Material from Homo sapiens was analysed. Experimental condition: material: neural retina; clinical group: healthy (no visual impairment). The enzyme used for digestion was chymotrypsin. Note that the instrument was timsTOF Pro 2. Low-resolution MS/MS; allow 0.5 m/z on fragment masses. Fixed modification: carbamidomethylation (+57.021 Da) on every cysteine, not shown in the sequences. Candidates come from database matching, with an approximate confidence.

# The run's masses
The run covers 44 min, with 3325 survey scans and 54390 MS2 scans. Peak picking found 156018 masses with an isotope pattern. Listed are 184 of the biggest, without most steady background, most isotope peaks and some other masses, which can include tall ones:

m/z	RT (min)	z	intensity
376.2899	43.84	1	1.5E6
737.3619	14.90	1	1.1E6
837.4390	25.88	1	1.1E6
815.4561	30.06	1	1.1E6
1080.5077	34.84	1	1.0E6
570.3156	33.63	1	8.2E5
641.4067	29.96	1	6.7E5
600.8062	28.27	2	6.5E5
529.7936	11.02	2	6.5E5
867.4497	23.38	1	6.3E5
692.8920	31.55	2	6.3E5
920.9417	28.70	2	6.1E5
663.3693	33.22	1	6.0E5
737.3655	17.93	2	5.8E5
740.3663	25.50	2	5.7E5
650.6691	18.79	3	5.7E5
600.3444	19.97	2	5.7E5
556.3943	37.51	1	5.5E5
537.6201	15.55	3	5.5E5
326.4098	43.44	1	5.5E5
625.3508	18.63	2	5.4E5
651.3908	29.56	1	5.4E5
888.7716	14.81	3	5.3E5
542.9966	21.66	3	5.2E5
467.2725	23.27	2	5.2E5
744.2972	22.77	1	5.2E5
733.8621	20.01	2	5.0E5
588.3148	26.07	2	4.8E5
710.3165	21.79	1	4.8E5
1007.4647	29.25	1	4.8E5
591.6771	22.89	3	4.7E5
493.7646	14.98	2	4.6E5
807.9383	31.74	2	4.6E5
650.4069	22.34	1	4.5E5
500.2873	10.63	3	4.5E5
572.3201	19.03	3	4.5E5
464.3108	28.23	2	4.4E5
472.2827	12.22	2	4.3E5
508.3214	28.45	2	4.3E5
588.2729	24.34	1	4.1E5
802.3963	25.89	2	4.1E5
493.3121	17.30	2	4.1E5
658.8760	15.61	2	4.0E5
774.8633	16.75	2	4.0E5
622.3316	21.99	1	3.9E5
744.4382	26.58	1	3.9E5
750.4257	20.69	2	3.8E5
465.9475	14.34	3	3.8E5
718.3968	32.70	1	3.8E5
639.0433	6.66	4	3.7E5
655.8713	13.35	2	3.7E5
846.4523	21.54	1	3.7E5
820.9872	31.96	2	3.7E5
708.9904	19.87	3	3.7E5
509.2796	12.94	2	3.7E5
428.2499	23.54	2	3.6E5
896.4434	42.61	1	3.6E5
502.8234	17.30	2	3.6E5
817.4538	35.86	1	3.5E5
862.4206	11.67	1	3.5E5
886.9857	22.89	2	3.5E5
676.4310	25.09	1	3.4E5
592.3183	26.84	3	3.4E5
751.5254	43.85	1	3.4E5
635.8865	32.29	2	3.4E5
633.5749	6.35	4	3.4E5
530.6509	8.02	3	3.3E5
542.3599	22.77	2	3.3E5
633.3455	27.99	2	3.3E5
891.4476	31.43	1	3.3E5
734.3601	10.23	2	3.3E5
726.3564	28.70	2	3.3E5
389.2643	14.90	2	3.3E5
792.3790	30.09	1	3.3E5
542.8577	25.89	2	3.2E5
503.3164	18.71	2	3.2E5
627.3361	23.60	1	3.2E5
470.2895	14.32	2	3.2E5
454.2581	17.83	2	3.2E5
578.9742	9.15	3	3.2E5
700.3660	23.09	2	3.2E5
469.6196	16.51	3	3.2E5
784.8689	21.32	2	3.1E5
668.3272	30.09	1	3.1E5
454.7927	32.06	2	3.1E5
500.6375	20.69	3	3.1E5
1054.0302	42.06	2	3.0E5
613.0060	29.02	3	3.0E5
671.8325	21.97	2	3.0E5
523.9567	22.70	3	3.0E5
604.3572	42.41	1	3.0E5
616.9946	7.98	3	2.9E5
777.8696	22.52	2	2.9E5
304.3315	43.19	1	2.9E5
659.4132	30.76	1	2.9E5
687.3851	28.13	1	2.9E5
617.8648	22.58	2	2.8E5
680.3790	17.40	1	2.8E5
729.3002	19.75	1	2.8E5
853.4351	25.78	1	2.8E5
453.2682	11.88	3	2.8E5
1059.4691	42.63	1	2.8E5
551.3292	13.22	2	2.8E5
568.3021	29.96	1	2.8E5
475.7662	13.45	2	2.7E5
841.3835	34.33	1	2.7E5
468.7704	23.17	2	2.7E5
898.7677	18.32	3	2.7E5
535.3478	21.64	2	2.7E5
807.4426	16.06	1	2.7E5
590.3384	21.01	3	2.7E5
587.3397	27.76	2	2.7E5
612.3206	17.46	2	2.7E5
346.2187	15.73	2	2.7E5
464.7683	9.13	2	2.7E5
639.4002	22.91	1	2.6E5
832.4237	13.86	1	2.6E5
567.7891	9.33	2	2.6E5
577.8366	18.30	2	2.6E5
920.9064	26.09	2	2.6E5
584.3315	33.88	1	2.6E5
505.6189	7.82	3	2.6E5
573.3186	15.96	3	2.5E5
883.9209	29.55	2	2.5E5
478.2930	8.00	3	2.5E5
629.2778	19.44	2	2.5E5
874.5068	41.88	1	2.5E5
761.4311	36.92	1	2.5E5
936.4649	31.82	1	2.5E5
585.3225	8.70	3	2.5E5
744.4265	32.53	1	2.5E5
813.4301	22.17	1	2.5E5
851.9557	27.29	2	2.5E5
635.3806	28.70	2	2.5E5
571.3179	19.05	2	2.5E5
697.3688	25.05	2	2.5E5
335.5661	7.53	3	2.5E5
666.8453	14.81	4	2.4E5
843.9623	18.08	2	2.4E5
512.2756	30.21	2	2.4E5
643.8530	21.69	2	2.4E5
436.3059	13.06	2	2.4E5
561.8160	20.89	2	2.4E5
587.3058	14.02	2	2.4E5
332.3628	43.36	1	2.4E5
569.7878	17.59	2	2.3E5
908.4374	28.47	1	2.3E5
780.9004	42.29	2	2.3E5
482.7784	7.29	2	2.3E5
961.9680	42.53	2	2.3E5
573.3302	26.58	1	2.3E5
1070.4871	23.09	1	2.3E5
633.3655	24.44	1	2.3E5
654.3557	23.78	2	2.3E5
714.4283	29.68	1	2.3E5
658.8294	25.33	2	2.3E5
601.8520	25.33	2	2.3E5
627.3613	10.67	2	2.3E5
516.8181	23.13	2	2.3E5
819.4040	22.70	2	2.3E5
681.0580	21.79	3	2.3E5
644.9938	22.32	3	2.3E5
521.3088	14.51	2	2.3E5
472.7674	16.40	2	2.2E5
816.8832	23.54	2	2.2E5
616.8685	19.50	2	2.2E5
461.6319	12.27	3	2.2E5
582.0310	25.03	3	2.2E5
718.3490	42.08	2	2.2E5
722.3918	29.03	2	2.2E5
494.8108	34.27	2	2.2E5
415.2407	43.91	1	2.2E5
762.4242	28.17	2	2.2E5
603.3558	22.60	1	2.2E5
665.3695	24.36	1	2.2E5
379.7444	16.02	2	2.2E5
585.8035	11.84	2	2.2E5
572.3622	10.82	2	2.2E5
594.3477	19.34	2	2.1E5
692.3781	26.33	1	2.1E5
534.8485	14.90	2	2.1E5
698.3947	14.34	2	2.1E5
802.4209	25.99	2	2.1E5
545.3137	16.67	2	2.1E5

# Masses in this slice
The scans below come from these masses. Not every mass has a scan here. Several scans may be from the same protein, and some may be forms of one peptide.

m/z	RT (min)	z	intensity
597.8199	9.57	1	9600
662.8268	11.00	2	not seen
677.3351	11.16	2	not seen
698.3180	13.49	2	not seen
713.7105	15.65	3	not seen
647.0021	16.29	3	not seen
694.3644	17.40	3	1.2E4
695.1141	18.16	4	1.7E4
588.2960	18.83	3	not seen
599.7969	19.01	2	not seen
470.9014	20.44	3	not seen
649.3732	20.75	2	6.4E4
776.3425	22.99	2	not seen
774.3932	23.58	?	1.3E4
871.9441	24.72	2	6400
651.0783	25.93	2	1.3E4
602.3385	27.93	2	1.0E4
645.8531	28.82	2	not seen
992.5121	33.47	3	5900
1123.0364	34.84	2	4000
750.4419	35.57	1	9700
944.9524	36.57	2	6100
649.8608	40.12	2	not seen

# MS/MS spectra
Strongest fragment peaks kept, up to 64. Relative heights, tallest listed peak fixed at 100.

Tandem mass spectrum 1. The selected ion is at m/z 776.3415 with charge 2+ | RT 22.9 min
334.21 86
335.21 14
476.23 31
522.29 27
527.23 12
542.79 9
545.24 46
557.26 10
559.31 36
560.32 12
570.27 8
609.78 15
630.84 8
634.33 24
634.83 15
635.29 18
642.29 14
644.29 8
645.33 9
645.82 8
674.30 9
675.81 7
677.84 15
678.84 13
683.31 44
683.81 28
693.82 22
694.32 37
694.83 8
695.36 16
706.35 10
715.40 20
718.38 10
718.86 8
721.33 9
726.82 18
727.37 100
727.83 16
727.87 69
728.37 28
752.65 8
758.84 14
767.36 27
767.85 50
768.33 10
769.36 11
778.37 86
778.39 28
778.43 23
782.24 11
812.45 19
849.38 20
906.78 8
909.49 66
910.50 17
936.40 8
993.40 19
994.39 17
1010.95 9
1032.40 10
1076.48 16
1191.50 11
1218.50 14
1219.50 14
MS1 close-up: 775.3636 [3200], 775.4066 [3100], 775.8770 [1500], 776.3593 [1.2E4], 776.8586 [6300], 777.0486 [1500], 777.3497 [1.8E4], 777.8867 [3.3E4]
Labelled peaks:
  334.21 y3 +PAF
  559.31 y5 +PQ
  715.40 y6 +R
  812.45 y7 +P
  909.49 y8 +P
  1076.48 y9 +S[+79.9663]
  1191.50 y10 +D
  683.31 y12++ +SS
  726.82 y13++ +S
  476.23 b5
  993.40 b9
  1218.50 b11 +PQ
  630.84 y11-H2O++
  545.24 b6-H3PO4
  642.29 b7-H3PO4
  727.37 precursor-H3PO4++
  767.36 precursor-H2O++
  560.32 y5 isotope
  910.50 y8 isotope
Best candidate: VSSSDS[+79.9663]PPRPQPAF, probability 99%
From: Reticulon-4 (RTN4, Q9NQC3)

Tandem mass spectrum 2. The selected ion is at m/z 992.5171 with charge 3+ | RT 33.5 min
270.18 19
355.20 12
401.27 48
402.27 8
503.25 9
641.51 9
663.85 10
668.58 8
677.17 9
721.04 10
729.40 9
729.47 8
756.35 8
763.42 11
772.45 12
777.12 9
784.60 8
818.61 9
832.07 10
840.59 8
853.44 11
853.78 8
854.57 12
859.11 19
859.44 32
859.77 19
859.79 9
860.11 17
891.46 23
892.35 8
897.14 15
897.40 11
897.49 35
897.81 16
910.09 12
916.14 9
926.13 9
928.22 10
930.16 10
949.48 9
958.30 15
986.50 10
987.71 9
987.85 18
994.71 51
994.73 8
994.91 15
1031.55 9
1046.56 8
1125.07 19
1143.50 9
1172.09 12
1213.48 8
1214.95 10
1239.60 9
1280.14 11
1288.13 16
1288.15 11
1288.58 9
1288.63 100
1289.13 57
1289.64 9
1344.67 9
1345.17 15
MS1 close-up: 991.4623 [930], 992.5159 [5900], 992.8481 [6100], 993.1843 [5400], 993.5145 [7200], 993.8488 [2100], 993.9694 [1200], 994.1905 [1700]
Labelled peaks:
  1125.07 y21++
  1288.63 y24++ +PTE
  859.44 y24+++
  1345.17 y25++ +L
  897.14 y25+++
  930.16 y26+++ +V
  401.27 b4
  270.18 b3-H2O
  503.25 y14+++ or y9++
  1239.60 y23++ or b12-NH3
  402.27 b4 isotope
Best candidate: STVLPTEGTLQENVSEASKEVSEKAKTL, probability 60%
From: Reticulon-4 (RTN4, Q9NQC3), if the peptide is right

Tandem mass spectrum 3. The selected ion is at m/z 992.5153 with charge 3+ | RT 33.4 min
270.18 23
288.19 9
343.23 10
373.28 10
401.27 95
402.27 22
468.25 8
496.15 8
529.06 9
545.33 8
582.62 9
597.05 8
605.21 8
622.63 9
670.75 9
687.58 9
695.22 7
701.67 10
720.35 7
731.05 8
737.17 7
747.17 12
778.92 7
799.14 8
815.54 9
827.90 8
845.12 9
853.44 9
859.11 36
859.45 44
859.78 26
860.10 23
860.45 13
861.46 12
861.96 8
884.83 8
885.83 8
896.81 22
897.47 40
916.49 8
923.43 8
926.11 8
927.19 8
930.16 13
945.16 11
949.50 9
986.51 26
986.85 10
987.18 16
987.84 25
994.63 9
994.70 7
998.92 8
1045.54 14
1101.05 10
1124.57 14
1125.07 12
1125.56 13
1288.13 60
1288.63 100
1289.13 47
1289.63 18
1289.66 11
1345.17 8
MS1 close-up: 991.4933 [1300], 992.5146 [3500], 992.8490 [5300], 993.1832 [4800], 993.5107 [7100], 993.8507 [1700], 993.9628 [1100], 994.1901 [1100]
Labelled peaks:
  1045.54 y19++
  1124.57 y21++ +GT
  1288.63 y24++ +PTE
  859.45 y24+++
  1345.17 y25++ +L
  930.16 y26+++ +V
  288.19 b3 +STV
  401.27 b4 +L
  778.92 b15++
  1101.05 b21++
  343.23 y3-H2O
  270.18 b3-H2O
  373.28 a4
  402.27 b4 isotope
Best candidate: STVLPTEGTLQENVSEASKEVSEKAKTL, probability 90%
From: Reticulon-4 (RTN4, Q9NQC3)

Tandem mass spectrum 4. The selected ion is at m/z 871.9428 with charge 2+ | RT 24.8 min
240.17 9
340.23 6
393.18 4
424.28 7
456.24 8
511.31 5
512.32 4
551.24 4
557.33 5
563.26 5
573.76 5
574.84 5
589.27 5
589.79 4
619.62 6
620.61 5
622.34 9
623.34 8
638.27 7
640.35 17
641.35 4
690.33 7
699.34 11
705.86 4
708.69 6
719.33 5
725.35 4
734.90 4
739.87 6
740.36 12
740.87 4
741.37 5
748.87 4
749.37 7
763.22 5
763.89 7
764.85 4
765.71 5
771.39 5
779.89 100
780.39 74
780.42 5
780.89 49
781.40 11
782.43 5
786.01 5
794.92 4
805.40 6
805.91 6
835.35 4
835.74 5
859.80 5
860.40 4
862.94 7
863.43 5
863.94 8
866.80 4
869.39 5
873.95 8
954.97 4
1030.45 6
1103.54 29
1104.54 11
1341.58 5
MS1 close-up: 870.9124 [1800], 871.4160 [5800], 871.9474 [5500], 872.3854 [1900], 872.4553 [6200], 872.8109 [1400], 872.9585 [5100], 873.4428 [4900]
Labelled peaks:
  393.18 y3 +ENM
  551.24 y5 +SA
  638.27 y6 +S
  1103.54 y10
  779.89 y15++
  424.28 b5
  511.31 b6 +S
  640.35 b7 +E
  740.36 b15++
  622.34 b7-H2O
  719.33 b8-H2O
  641.35 b7 isotope
  1104.54 y10 isotope
Best candidate: ALPAASEPVIRSSAENM, probability 99%
From: Reticulon-4 (RTN4, Q9NQC3)

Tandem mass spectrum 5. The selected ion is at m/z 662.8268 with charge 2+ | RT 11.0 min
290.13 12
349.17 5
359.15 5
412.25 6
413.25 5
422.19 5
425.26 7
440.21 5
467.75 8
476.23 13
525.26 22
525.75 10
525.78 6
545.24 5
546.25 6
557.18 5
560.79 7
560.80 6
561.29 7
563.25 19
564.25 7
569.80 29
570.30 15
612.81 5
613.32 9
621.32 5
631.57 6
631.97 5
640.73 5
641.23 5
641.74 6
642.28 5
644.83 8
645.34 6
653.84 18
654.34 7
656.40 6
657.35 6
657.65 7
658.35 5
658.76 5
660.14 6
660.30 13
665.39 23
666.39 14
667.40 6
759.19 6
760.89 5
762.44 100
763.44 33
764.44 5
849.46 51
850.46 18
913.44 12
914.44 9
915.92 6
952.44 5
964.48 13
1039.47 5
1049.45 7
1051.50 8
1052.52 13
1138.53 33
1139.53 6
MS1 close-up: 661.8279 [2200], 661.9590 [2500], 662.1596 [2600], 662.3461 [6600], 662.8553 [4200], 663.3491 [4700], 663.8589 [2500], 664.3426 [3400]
Relative to scan 1, the neutral mass is about 227.03 Da lighter. The peaks in common include scan 1's b5. Moved by the same mass, divided by the ion's charge: scan 1's y9 to 849.46 (y8 here), y10 to 964.48 (y9 here), y13++ to 613.32 (y12++ here).
Labelled peaks:
  412.25 y4
  665.39 y6 +PR
  762.44 y7 +P
  849.46 y8 +S
  425.26 y8++
  964.48 y9 +D
  1051.50 y10 +S
  1138.53 y11 +S
  613.32 y12++ +S
  476.23 b5
  563.25 b6 +S
  660.30 b7 +P
  913.44 b9 +PR
  545.24 b6-H2O
  642.28 b7-H2O
  569.80 y11++ or b11++
  653.84 precursor-H2O++
  564.25 b6 isotope
  763.44 y7 isotope
  850.46 y8 isotope
  914.44 b9 isotope
  1139.53 y11 isotope
Best candidate: VSSSDSPPRPQPA, probability 99%
From: Reticulon-4 (RTN4, Q9NQC3)

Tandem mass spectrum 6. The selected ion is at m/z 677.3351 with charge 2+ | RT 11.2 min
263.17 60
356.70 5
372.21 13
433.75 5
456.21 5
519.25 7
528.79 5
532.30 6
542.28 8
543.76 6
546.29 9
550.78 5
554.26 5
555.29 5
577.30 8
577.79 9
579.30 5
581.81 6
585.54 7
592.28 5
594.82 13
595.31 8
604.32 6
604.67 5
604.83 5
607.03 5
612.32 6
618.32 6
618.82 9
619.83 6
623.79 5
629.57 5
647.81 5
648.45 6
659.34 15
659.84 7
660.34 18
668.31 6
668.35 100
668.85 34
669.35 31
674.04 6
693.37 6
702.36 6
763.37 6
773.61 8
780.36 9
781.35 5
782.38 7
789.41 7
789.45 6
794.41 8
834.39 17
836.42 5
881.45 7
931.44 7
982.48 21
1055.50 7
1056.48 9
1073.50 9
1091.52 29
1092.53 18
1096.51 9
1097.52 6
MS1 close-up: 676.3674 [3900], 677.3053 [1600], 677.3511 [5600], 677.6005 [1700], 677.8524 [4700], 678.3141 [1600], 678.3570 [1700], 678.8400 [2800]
Labelled peaks:
  263.17 y2 +PF
  693.37 y6
  794.41 y7 +T
  881.45 y8 +S
  982.48 y9 +T
  1096.51 y10 +N
  372.21 b3 +EKN
  789.41 b7
  1091.52 b10 +TSN
  546.29 b10++
  594.82 b11++ +P
  456.21 b4-NH3
  542.28 b5-H2O
  1073.50 b10-H2O
  532.30 a5
  668.35 precursor-H2O++
  1092.53 b10 isotope
  1097.52 y10 isotope
Best candidate: EKNTSTKTSNPF, probability 99%
From: Reticulon-4 (RTN4, Q9NQC3)

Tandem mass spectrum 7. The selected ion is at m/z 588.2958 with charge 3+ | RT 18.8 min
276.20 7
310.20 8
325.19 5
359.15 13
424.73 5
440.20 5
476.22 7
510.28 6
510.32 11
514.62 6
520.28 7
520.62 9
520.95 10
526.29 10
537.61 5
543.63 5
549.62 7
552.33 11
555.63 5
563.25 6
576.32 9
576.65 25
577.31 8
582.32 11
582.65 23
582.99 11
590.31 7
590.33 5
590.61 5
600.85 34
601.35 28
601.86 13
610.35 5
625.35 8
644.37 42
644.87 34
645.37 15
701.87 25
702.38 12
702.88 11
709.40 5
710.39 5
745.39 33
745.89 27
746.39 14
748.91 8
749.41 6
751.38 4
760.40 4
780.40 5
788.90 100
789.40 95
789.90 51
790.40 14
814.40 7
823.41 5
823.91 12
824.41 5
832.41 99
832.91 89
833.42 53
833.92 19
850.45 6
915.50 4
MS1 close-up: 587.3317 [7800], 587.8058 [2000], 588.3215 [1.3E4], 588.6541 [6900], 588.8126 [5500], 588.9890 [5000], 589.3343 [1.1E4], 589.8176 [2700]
Against scan 5, this peptide measures about 438.23 Da heavier. Recurring here: scan 5's b5 and b6. Moved by the same mass, divided by the ion's charge: scan 5's y4 to 850.45 (y7 here), y8++ to 644.37 (y11++ here).
Labelled peaks:
  310.20 y2 +KY
  625.35 y5 +PAF
  850.45 y7 +PQ
  552.33 y9++ +PR
  600.85 y10++ +P
  644.37 y11++ +S
  701.87 y12++ +D
  745.39 y13++ +S
  788.90 y14++ +S
  476.22 b5
  563.25 b6 +S
  440.20 y3-NH3
  510.32 y4-H2O
  832.41 y15++ or y7-H2O
  582.65 precursor-H2O+++
Best candidate: VSSSDSPPRPQPAFKY, probability 99%
From: Reticulon-4 (RTN4, Q9NQC3)

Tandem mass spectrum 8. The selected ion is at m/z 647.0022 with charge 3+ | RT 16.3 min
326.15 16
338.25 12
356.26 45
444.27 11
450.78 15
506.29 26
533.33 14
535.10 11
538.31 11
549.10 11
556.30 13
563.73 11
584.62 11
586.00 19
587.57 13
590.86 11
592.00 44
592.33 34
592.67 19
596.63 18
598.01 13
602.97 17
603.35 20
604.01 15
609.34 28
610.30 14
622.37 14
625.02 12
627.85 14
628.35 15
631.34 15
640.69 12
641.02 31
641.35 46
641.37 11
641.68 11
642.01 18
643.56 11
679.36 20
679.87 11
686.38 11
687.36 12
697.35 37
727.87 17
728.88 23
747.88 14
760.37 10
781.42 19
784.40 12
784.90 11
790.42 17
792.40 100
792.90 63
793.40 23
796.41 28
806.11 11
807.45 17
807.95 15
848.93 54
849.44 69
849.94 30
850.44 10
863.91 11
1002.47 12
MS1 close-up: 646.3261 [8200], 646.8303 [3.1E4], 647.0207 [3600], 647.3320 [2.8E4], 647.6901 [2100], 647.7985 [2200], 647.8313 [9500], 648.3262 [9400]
Labelled peaks:
  326.15 y2 +CF
  697.35 y5 +DKK
  796.41 y6 +V
  506.29 y8++ +SK
  727.87 y12++
  792.40 y13++ +E
  848.93 y14++ +I
  356.26 b4
  686.38 b7 +ESN
  807.45 b15++
  592.00 b16+++ +C
  338.25 b4-H2O or y8+++
  679.36 b13++ or y5-H2O
  641.35 precursor-H2O+++
Best candidate: GGKIESNLESKVDKKCF, probability 99%
From: Reticulon-4 (RTN4, Q9NQC3)

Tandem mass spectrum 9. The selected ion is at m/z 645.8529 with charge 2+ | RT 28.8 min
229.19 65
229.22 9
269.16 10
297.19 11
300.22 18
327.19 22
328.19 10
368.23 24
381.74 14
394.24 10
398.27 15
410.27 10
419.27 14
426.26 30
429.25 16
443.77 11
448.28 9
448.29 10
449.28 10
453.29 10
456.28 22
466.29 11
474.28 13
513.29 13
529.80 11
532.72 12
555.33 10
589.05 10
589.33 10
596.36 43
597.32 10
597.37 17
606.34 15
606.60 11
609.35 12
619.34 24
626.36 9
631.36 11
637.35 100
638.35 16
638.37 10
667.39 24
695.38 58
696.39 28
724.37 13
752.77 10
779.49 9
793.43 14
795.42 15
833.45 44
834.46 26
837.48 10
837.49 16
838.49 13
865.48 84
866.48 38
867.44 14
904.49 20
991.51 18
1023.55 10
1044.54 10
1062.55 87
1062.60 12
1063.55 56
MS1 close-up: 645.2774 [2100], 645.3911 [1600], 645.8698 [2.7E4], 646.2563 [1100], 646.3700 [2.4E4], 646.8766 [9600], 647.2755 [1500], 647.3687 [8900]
Labelled peaks:
  229.19 y2 +PL
  300.22 y3 +A
  596.36 y7
  667.39 y8 +A
  865.48 y10 +PT
  327.19 b4
  426.26 b5 +V
  695.38 b8 +PTA
  991.51 b12
  1062.55 b13 +A
  410.27 y5-H2O
  606.34 b7-H2O
  1044.54 b13-H2O
  398.27 a5
  637.35 precursor-H2O++
  597.32 y7 isotope
  696.39 b8 isotope
  866.48 y10 isotope
Best candidate: SAAPVPTAPAAGAPL, probability 90%
From: Reticulon-4 (RTN4, Q9NQC3)

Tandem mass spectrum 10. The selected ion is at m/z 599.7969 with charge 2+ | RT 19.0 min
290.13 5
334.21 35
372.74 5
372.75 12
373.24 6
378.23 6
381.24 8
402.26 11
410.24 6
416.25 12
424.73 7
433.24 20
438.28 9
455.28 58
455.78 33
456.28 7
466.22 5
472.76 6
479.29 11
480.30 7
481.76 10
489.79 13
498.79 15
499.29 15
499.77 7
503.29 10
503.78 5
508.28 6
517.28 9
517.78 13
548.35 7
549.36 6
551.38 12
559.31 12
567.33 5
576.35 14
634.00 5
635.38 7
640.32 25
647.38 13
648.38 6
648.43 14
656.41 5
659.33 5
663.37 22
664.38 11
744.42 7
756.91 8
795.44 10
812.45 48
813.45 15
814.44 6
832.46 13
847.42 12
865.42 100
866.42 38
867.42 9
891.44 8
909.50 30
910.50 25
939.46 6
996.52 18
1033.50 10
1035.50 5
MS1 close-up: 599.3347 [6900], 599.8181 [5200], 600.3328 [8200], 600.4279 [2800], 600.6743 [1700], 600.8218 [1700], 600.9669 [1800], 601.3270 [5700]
Compared with scan 1, the neutral mass is about 353.09 Da lighter. Shared peaks include that scan's y3, y5, y7 and y8. Moved by the same mass: that scan's b9 to 640.32 (b6 here), b11 to 865.42 (b8 here).
Labelled peaks:
  334.21 y3 +PAF
  559.31 y5 +PQ
  812.45 y7 +PR
  909.50 y8 +P
  455.28 y8++
  996.52 y9 +S
  498.79 y9++
  290.13 b3 +SDS
  640.32 b6 +PPR
  865.42 b8 +PQ
  433.24 b8++
  481.76 b9++ +P
  1033.50 b10 +A
  517.28 b10++
  795.44 y7-NH3
  466.22 b5-H2O
  847.42 b8-H2O
  813.45 y7 isotope
  866.42 b8 isotope
Best candidate: SDSPPRPQPAF, probability 99%
From: Reticulon-4 (RTN4, Q9NQC3)

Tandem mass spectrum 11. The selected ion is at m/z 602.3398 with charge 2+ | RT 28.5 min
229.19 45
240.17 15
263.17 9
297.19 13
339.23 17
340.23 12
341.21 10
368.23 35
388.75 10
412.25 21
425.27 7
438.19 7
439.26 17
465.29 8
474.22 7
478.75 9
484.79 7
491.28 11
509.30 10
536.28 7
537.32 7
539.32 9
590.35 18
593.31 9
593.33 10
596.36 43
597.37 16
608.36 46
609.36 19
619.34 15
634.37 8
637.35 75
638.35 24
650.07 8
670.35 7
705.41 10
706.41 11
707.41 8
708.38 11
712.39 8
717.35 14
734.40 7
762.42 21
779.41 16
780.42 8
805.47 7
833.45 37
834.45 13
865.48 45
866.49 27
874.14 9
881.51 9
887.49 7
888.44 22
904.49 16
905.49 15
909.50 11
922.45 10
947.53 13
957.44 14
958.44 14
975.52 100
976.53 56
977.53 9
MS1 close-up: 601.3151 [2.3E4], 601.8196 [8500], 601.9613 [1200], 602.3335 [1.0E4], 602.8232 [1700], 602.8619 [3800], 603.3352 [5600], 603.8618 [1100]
Compared with scan 9, this peptide measures about 87.03 Da lighter. Shared peaks include scan 9's y2, y7 and y10. Moved by the same mass: scan 9's b4 to 240.17 (b3 here), b5 to 339.23 (b4 here), b8 to 608.36 (b7 here), b12 to 904.49 (b11 here), b13 to 975.52 (b12 here).
Labelled peaks:
  229.19 y2 +PL
  596.36 y7
  865.48 y10 +PTA
  240.17 b3 +AAP
  339.23 b4 +V
  537.32 b6 +PT
  608.36 b7 +A
  705.41 b8 +P
  904.49 b11 +AAG
  975.52 b12 +A
  590.35 b7-H2O
  887.49 b11-NH3
  957.44 b12-H2O
  509.30 a6
  593.33 precursor-H2O++
  597.37 y7 isotope
  609.36 b7 isotope
  866.49 y10 isotope
  976.53 b12 isotope
Best candidate: AAPVPTAPAAGAPL, probability 99%
From: Reticulon-4 (RTN4, Q9NQC3)

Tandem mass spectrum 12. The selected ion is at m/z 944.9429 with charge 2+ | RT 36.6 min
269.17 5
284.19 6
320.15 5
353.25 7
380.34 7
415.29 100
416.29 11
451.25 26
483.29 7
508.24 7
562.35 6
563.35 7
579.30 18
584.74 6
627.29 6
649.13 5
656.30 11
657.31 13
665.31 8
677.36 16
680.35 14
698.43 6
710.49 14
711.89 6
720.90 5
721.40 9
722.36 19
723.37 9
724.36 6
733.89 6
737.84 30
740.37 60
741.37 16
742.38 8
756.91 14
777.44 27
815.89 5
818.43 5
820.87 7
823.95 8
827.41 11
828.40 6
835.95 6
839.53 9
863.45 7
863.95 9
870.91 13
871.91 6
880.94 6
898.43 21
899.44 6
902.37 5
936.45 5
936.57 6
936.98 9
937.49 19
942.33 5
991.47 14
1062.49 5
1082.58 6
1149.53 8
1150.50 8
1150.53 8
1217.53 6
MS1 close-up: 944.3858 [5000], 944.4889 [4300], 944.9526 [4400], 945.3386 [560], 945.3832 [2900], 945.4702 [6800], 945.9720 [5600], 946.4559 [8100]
Labelled peaks:
  415.29 y4
  562.35 y5 +F
  677.36 y6 +D
  991.47 y9 +GQE
  1062.49 y10 +A
  1149.53 y11 +S
  627.29 b6
  740.37 b7 +I
  827.41 b8 +S
  898.43 b9 +A
  508.24 b5-H2O
  722.36 b7-H2O
  937.49 b10-H2O
  416.29 y4 isotope
  741.37 b7 isotope
  828.40 b8 isotope
  899.44 b9 isotope
Best candidate: EQPGNTISAGQEDFPSVL, probability 90%
From: Reticulon-4 (RTN4, Q9NQC3)

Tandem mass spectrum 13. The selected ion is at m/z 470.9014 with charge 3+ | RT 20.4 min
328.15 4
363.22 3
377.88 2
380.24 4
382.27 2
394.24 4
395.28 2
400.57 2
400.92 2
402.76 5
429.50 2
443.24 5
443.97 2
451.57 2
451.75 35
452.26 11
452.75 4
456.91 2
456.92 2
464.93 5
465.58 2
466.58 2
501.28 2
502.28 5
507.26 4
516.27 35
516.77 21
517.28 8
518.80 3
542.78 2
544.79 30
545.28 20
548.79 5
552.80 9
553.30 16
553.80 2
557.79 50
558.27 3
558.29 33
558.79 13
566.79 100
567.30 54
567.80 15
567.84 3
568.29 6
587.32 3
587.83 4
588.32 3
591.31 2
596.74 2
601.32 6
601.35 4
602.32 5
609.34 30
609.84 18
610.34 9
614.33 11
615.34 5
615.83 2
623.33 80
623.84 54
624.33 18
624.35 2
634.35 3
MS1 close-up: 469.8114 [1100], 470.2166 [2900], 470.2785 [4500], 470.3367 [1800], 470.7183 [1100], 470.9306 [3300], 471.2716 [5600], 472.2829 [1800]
Labelled peaks:
  380.24 y3 +TLF
  601.32 b6
  451.75 b9++ +SVD
  516.27 b10++ +E
  566.79 b11++ +T
  623.33 b12++ +L
  614.33 b12-H2O++
Best candidate: RRGSSGSVDETLF, probability 99%
From: Reticulon-4 (RTN4, Q9NQC3)

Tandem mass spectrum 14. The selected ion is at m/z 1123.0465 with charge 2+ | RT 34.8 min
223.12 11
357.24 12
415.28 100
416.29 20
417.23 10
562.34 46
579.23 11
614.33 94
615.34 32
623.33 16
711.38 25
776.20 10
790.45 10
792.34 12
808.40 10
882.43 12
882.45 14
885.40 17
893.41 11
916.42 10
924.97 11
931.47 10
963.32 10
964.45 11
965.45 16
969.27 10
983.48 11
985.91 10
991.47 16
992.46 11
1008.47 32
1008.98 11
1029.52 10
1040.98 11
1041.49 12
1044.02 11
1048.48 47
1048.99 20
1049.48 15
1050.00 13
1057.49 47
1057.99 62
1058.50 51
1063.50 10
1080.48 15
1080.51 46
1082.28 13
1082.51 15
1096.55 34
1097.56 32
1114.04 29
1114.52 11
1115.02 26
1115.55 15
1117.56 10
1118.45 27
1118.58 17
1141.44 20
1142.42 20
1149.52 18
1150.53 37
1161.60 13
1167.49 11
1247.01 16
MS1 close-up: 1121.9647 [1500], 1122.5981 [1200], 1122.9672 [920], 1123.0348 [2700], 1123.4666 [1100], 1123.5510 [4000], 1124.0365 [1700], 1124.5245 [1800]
Against scan 12, this peptide measures about 356.21 Da heavier. Shared peaks include that scan's y4, y5, y9 and y11. Moved by the same mass: that scan's b6 to 983.48 (b9 here), b7 to 1096.55 (b10 here).
Labelled peaks:
  415.28 y4
  562.34 y5 +F
  991.47 y9
  1149.52 y11 +SA
  1008.98 y19++
  357.24 b3 +DLK
  614.33 b5 +EQ
  711.38 b6 +P
  882.45 b8 +GN
  983.48 b9 +T
  1096.55 b10 +I
  1057.99 b20++
  916.42 y8-H2O
  965.45 b9-H2O
  1114.04 precursor-H2O++
  416.29 y4 isotope
  615.34 b5 isotope
  992.46 y9 isotope
Best candidate: DLKEQPGNTISAGQEDFPSVL, probability 99%
From: Reticulon-4 (RTN4, Q9NQC3)

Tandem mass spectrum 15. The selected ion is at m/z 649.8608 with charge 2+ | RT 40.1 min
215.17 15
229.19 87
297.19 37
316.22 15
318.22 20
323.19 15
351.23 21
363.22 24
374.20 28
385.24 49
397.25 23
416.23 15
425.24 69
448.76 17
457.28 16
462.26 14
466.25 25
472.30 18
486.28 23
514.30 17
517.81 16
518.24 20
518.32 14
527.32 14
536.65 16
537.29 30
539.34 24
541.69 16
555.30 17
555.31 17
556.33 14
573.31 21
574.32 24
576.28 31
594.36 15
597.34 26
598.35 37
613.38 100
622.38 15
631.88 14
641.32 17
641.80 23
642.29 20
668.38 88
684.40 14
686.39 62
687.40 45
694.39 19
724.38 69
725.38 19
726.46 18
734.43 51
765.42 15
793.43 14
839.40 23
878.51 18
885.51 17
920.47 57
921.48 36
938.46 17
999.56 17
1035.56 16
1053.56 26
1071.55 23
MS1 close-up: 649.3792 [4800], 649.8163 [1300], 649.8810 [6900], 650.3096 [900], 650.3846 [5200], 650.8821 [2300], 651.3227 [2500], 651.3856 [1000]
Labelled peaks:
  229.19 y2 +PL
  613.38 y6
  486.28 b5
  573.31 b6 +S
  686.39 b7 +L
  397.25 b4-H2O
  555.30 b6-H2O
  668.38 b7-H2O
  765.42 b8-H2O
  215.17 a2
  316.22 y3 or a3
Best candidate: LETAASLPSLSPL, probability 90%
From: Reticulon-4 (RTN4, Q9NQC3)

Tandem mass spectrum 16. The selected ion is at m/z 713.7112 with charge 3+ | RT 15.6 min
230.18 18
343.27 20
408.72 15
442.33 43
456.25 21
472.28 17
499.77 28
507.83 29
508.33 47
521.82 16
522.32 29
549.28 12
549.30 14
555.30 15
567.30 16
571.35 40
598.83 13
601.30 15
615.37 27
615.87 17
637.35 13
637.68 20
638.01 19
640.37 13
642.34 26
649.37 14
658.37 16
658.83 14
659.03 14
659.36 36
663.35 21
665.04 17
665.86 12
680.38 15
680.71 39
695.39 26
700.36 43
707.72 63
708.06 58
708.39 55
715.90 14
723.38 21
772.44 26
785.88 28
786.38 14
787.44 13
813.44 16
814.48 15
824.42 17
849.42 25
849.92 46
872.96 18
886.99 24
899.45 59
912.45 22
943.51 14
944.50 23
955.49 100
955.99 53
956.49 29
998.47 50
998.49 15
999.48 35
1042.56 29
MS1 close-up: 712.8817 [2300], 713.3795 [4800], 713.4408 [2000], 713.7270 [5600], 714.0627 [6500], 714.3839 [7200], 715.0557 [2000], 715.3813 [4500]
Labelled peaks:
  567.30 y5
  695.39 y6 +K
  824.42 y7 +E
  456.25 y8++ +S
  998.47 y9 +S
  499.77 y9++
  598.83 y11++ +VV
  663.35 y12++ +E
  849.42 y15++ +KED
  955.49 y17++ +LV
  230.18 b2 +TK
  343.27 b3 +L
  442.33 b4 +V
  943.51 b8
  472.28 b8++
  1042.56 b9 +V
  521.82 b9++
  571.35 b10++ +V
  658.37 b12++ +SS
  549.28 y10++ or y5-H2O
  707.72 precursor-H2O+++
Best candidate: TKLVKEDEVVSSEKAKDSF, probability 99%
From: Reticulon-4 (RTN4, Q9NQC3)

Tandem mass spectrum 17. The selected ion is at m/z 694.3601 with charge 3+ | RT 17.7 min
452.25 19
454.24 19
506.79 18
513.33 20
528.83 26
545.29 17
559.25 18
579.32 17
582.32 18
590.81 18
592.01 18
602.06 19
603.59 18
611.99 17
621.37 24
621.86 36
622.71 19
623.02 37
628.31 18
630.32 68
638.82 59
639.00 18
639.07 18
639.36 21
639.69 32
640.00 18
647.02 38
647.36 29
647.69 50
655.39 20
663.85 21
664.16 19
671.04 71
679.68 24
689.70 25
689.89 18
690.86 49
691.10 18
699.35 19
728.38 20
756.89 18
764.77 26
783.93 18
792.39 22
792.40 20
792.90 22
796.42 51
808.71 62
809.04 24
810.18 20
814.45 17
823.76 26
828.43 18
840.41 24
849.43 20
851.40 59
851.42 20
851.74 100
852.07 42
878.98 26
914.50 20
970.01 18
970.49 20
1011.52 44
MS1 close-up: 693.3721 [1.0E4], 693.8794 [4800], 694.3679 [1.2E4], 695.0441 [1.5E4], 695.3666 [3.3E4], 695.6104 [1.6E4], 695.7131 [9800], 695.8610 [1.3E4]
Relative to scan 8, this peptide measures about 142.07 Da heavier. The peaks in common include that scan's y6 and y13++. Shifted by that mass: that scan's b7 to 828.43 (b9 here).
Labelled peaks:
  454.24 y3 +KCF
  582.32 y4 +K
  796.42 y6 +VD
  1011.52 y8 +SK
  792.39 y13++
  970.01 y17++
  647.02 y17+++
  671.04 y18+++ +A
  828.43 b9
  579.32 b12++ +LES
  814.45 b16++
Best candidate: AAGGKIESNLESKVDKKCF, probability 90%
From: Reticulon-4 (RTN4, Q9NQC3)

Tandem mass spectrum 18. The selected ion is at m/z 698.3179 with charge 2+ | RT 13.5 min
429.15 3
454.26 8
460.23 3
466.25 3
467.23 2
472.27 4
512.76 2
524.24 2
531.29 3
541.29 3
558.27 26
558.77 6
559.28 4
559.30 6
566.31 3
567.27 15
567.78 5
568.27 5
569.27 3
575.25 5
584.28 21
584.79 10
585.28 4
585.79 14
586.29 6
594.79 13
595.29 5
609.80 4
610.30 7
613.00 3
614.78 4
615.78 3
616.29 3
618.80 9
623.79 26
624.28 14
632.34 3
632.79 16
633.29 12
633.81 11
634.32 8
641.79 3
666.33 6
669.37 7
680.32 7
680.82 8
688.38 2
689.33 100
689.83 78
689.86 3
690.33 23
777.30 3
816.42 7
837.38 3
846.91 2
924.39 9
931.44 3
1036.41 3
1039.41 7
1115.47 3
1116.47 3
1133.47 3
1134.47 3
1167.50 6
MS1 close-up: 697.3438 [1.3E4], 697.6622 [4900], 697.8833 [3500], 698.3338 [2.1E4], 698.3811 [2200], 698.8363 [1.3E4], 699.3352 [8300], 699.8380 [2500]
Labelled peaks:
  837.38 y7
  924.39 y8 +S
  1039.41 y9 +D
  1167.50 y10 +K
  584.28 y10++
  472.27 b4
  816.42 b7 +SKE
  931.44 b8 +D
  1133.47 b10 +SD
  567.27 b10++
  632.79 b11++ +M
  454.26 b4-H2O
  541.29 b5-H2O
  669.37 b6-H2O
  1115.47 b10-H2O
  1116.47 b10-NH3
  531.29 a5
  689.33 precursor-H2O++
Best candidate: EVKDSKEDSDML, probability 99%
From: Reticulon-4 (RTN4, Q9NQC3)

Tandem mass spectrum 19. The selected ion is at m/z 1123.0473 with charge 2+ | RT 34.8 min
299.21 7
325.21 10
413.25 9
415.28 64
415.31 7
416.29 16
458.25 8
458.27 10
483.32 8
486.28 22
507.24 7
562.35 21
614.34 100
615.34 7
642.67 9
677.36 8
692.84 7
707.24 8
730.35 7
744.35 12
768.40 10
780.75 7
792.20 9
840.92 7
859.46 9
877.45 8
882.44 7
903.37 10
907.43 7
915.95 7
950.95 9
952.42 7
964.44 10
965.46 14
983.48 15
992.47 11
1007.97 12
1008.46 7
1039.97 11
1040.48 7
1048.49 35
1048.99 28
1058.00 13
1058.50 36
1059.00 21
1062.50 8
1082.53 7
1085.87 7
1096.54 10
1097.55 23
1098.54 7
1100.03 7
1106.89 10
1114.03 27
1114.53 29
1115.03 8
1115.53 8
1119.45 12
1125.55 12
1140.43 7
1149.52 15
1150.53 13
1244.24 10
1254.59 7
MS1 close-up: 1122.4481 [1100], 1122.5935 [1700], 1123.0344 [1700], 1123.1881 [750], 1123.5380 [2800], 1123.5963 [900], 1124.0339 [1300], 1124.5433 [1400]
Same precursor as scan 14 and at about the same time. Shared peaks include that scan's b5, b8, b9, b10, y4, y5 and y11.
Labelled peaks:
  415.28 y4
  562.35 y5 +F
  677.36 y6 +D
  1062.50 y10
  1149.52 y11 +S
  486.28 b4
  614.34 b5 +Q
  768.40 b7 +PG
  882.44 b8 +N
  983.48 b9 +T
  1096.54 b10 +I
  1254.59 b12 +SA
  915.95 b17++
  964.44 b18++ +P
  1007.97 b19++ +S
  965.46 b9-H2O
  1048.49 b20-H2O++
  458.27 a4
  1114.03 precursor-H2O++
  615.34 b5 isotope
  1150.53 y11 isotope
Best candidate: DLKEQPGNTISAGQEDFPSVL, probability 99%
From: Reticulon-4 (RTN4, Q9NQC3)

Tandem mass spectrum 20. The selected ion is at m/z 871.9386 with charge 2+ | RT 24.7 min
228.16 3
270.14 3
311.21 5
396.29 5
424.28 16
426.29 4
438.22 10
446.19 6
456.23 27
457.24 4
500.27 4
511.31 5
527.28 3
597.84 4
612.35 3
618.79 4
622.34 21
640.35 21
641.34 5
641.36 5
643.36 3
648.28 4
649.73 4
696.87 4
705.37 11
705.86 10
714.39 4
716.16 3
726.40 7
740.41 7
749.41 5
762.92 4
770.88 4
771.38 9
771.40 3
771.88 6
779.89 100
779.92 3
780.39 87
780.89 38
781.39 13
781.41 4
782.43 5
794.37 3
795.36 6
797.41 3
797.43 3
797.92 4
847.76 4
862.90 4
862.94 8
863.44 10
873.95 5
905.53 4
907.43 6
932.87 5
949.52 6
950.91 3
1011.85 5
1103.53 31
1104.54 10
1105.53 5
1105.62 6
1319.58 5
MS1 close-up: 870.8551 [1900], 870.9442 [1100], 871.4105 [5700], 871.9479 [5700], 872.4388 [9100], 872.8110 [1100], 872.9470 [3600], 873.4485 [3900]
The same precursor as scan 4 and at about the same time. Recurring here: that scan's b5, b6, b7, y10 and y15++.
Labelled peaks:
  794.37 y7
  907.43 y8 +I
  1103.53 y10 +PV
  1319.58 y12 +SE
  779.89 y15++ +PAA
  424.28 b5
  511.31 b6 +S
  640.35 b7 +E
  949.52 b10 +PVI
  1105.62 b11 +R
  446.19 y4-H2O
  622.34 b7-H2O
  396.29 a5
  612.35 a7
  862.94 precursor-H2O++
  641.34 b7 isotope
  1104.54 y10 isotope
Best candidate: ALPAASEPVIRSSAENM, probability 99%
From: Reticulon-4 (RTN4, Q9NQC3)

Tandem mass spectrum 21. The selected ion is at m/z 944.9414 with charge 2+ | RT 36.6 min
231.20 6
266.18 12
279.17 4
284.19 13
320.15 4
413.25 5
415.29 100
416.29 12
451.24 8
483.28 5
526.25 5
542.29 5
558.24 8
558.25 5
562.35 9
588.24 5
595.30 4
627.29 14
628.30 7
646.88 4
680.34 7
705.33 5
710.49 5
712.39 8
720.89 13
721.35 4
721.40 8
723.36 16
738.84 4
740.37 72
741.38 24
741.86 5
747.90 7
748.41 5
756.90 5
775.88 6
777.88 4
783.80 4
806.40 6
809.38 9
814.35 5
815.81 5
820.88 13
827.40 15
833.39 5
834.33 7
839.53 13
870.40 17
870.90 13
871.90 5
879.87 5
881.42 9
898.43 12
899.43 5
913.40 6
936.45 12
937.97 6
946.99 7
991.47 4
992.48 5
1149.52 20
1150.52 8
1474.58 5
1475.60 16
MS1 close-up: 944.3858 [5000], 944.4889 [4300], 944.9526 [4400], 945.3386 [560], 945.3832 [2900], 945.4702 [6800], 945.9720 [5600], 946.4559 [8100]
Same precursor as scan 12 and at about the same time. Recurring here: that scan's b6, b7, b8, b9, y4, y5, y9 and y11.
Labelled peaks:
  231.20 y2 +VL
  415.29 y4 +PS
  562.35 y5 +F
  806.40 y7 +ED
  991.47 y9 +GQ
  1149.52 y11 +SA
  526.25 b5
  627.29 b6 +T
  740.37 b7 +I
  827.40 b8 +S
  898.43 b9 +A
  1474.58 b14
  723.36 b7-NH3
  809.38 b8-H2O
  881.42 b9-NH3
  712.39 a7
  870.40 a9
  416.29 y4 isotope
  628.30 b6 isotope
  741.38 b7 isotope
  899.43 b9 isotope
  1150.52 y11 isotope
Best candidate: EQPGNTISAGQEDFPSVL, probability 90%
From: Reticulon-4 (RTN4, Q9NQC3)

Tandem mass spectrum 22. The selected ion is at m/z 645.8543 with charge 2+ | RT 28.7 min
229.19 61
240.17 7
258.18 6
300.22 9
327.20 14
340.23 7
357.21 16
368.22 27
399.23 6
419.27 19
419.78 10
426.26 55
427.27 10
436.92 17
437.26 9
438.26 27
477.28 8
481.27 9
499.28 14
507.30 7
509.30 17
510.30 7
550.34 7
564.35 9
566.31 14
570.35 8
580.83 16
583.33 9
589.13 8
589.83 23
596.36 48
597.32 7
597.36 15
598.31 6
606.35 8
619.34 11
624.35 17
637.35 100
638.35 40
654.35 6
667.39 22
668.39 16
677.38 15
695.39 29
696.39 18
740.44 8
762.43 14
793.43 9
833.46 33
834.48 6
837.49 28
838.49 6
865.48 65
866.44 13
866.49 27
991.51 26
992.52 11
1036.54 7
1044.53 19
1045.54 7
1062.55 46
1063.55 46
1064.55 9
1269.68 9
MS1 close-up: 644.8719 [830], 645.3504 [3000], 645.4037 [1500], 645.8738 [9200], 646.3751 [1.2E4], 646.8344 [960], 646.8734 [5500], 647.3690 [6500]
Same precursor as scan 9 and at about the same time. The peaks in common include scan 9's b8, b12, b13, y2, y3, y7, y8 and y10.
Labelled peaks:
  229.19 y2 +PL
  300.22 y3 +A
  357.21 y4 +G
  499.28 y6 +AA
  596.36 y7 +P
  667.39 y8 +A
  865.48 y10 +PT
  327.20 b4
  426.26 b5 +V
  624.35 b7 +PT
  695.39 b8 +A
  991.51 b12
  1062.55 b13 +A
  340.23 y4-NH3
  481.27 y6-H2O
  606.35 b7-H2O
  677.38 b8-H2O
  1044.53 b13-H2O
  637.35 precursor-H2O++
  427.27 b5 isotope
  597.32 y7 isotope
  866.44 y10 isotope
  992.52 b12 isotope
  1045.54 b13-H2O isotope
Best candidate: SAAPVPTAPAAGAPL, probability 99%
From: Reticulon-4 (RTN4, Q9NQC3)

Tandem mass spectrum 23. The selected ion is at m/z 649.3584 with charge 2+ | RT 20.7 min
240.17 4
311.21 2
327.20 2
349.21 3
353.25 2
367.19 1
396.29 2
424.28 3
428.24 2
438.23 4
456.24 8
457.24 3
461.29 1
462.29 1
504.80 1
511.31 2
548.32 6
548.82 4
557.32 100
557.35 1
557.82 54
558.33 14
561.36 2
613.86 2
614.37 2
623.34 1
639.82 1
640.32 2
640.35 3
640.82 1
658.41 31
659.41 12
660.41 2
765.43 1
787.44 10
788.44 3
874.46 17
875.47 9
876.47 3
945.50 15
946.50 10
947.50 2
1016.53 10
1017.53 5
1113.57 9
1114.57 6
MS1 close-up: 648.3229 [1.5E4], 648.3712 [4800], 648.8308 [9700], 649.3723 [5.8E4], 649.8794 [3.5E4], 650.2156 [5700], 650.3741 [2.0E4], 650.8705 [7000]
Against scan 20, the neutral mass is about 445.16 Da lighter. Shared peaks include that scan's b5 and b6. Shifted by that mass, divided by the ion's charge: scan 20's y7 to 349.21 (y3 here), y8 to 462.29 (y4 here), y10 to 658.41 (y6 here), y12 to 874.46 (y8 here), y15++ to 557.32 (y11++ here).
Labelled peaks:
  349.21 y3 +RSS
  462.29 y4 +I
  561.36 y5 +V
  658.41 y6 +P
  787.44 y7 +E
  874.46 y8 +S
  438.23 y8++
  945.50 y9 +A
  1016.53 y10 +A
  1113.57 y11 +P
  557.32 y11++
  613.86 y12++ +L
  353.25 b4
  424.28 b5 +A
  511.31 b6 +S
  548.32 y11-H2O++
  659.41 y6 isotope
  788.44 y7 isotope
  875.47 y8 isotope
  946.50 y9 isotope
  1017.53 y10 isotope
  1114.57 y11 isotope
Best candidate: ALPAASEPVIRSS, probability 99%
From: Reticulon-4 (RTN4, Q9NQC3)

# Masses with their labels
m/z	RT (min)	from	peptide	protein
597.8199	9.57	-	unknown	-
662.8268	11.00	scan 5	VSSSDSPPRPQPA	RTN4
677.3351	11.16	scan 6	EKNTSTKTSNPF	RTN4
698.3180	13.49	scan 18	EVKDSKEDSDML	RTN4
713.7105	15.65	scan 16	TKLVKEDEVVSSEKAKDSF	RTN4
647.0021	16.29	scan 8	GGKIESNLESKVDKKCF	RTN4
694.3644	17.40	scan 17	AAGGKIESNLESKVDKKCF	RTN4
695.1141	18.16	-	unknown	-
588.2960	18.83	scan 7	VSSSDSPPRPQPAFKY	RTN4
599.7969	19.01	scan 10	SDSPPRPQPAF	RTN4
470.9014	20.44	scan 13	RRGSSGSVDETLF	RTN4
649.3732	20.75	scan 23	ALPAASEPVIRSS	RTN4
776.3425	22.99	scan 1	VSSSDS[+79.9663]PPRPQPAF	RTN4
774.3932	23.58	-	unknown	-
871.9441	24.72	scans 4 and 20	ALPAASEPVIRSSAENM	RTN4
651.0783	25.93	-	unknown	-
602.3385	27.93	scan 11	AAPVPTAPAAGAPL	RTN4
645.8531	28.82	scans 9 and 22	SAAPVPTAPAAGAPL	RTN4
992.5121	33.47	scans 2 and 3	STVLPTEGTLQENVSEASKEVSEKAKTL	RTN4
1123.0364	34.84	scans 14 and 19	DLKEQPGNTISAGQEDFPSVL	RTN4
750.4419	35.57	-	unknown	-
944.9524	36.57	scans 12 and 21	EQPGNTISAGQEDFPSVL	RTN4
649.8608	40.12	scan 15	LETAASLPSLSPL	RTN4

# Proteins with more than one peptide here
- Scans 1, 3, 4, 5, 6, 7, 8, 9, 10, 11, 12, 13, 14, 15, 16, 17, 18, 19, 20, 21, 22 and 23: 18 peptides of Reticulon-4 (RTN4, Q9NQC3). These scans cover residues 10-25, 64-78, 178-241, 256-283, 351-369, 395-425 and 507-518 of its 1192 residues. Scan 2 may belong here too.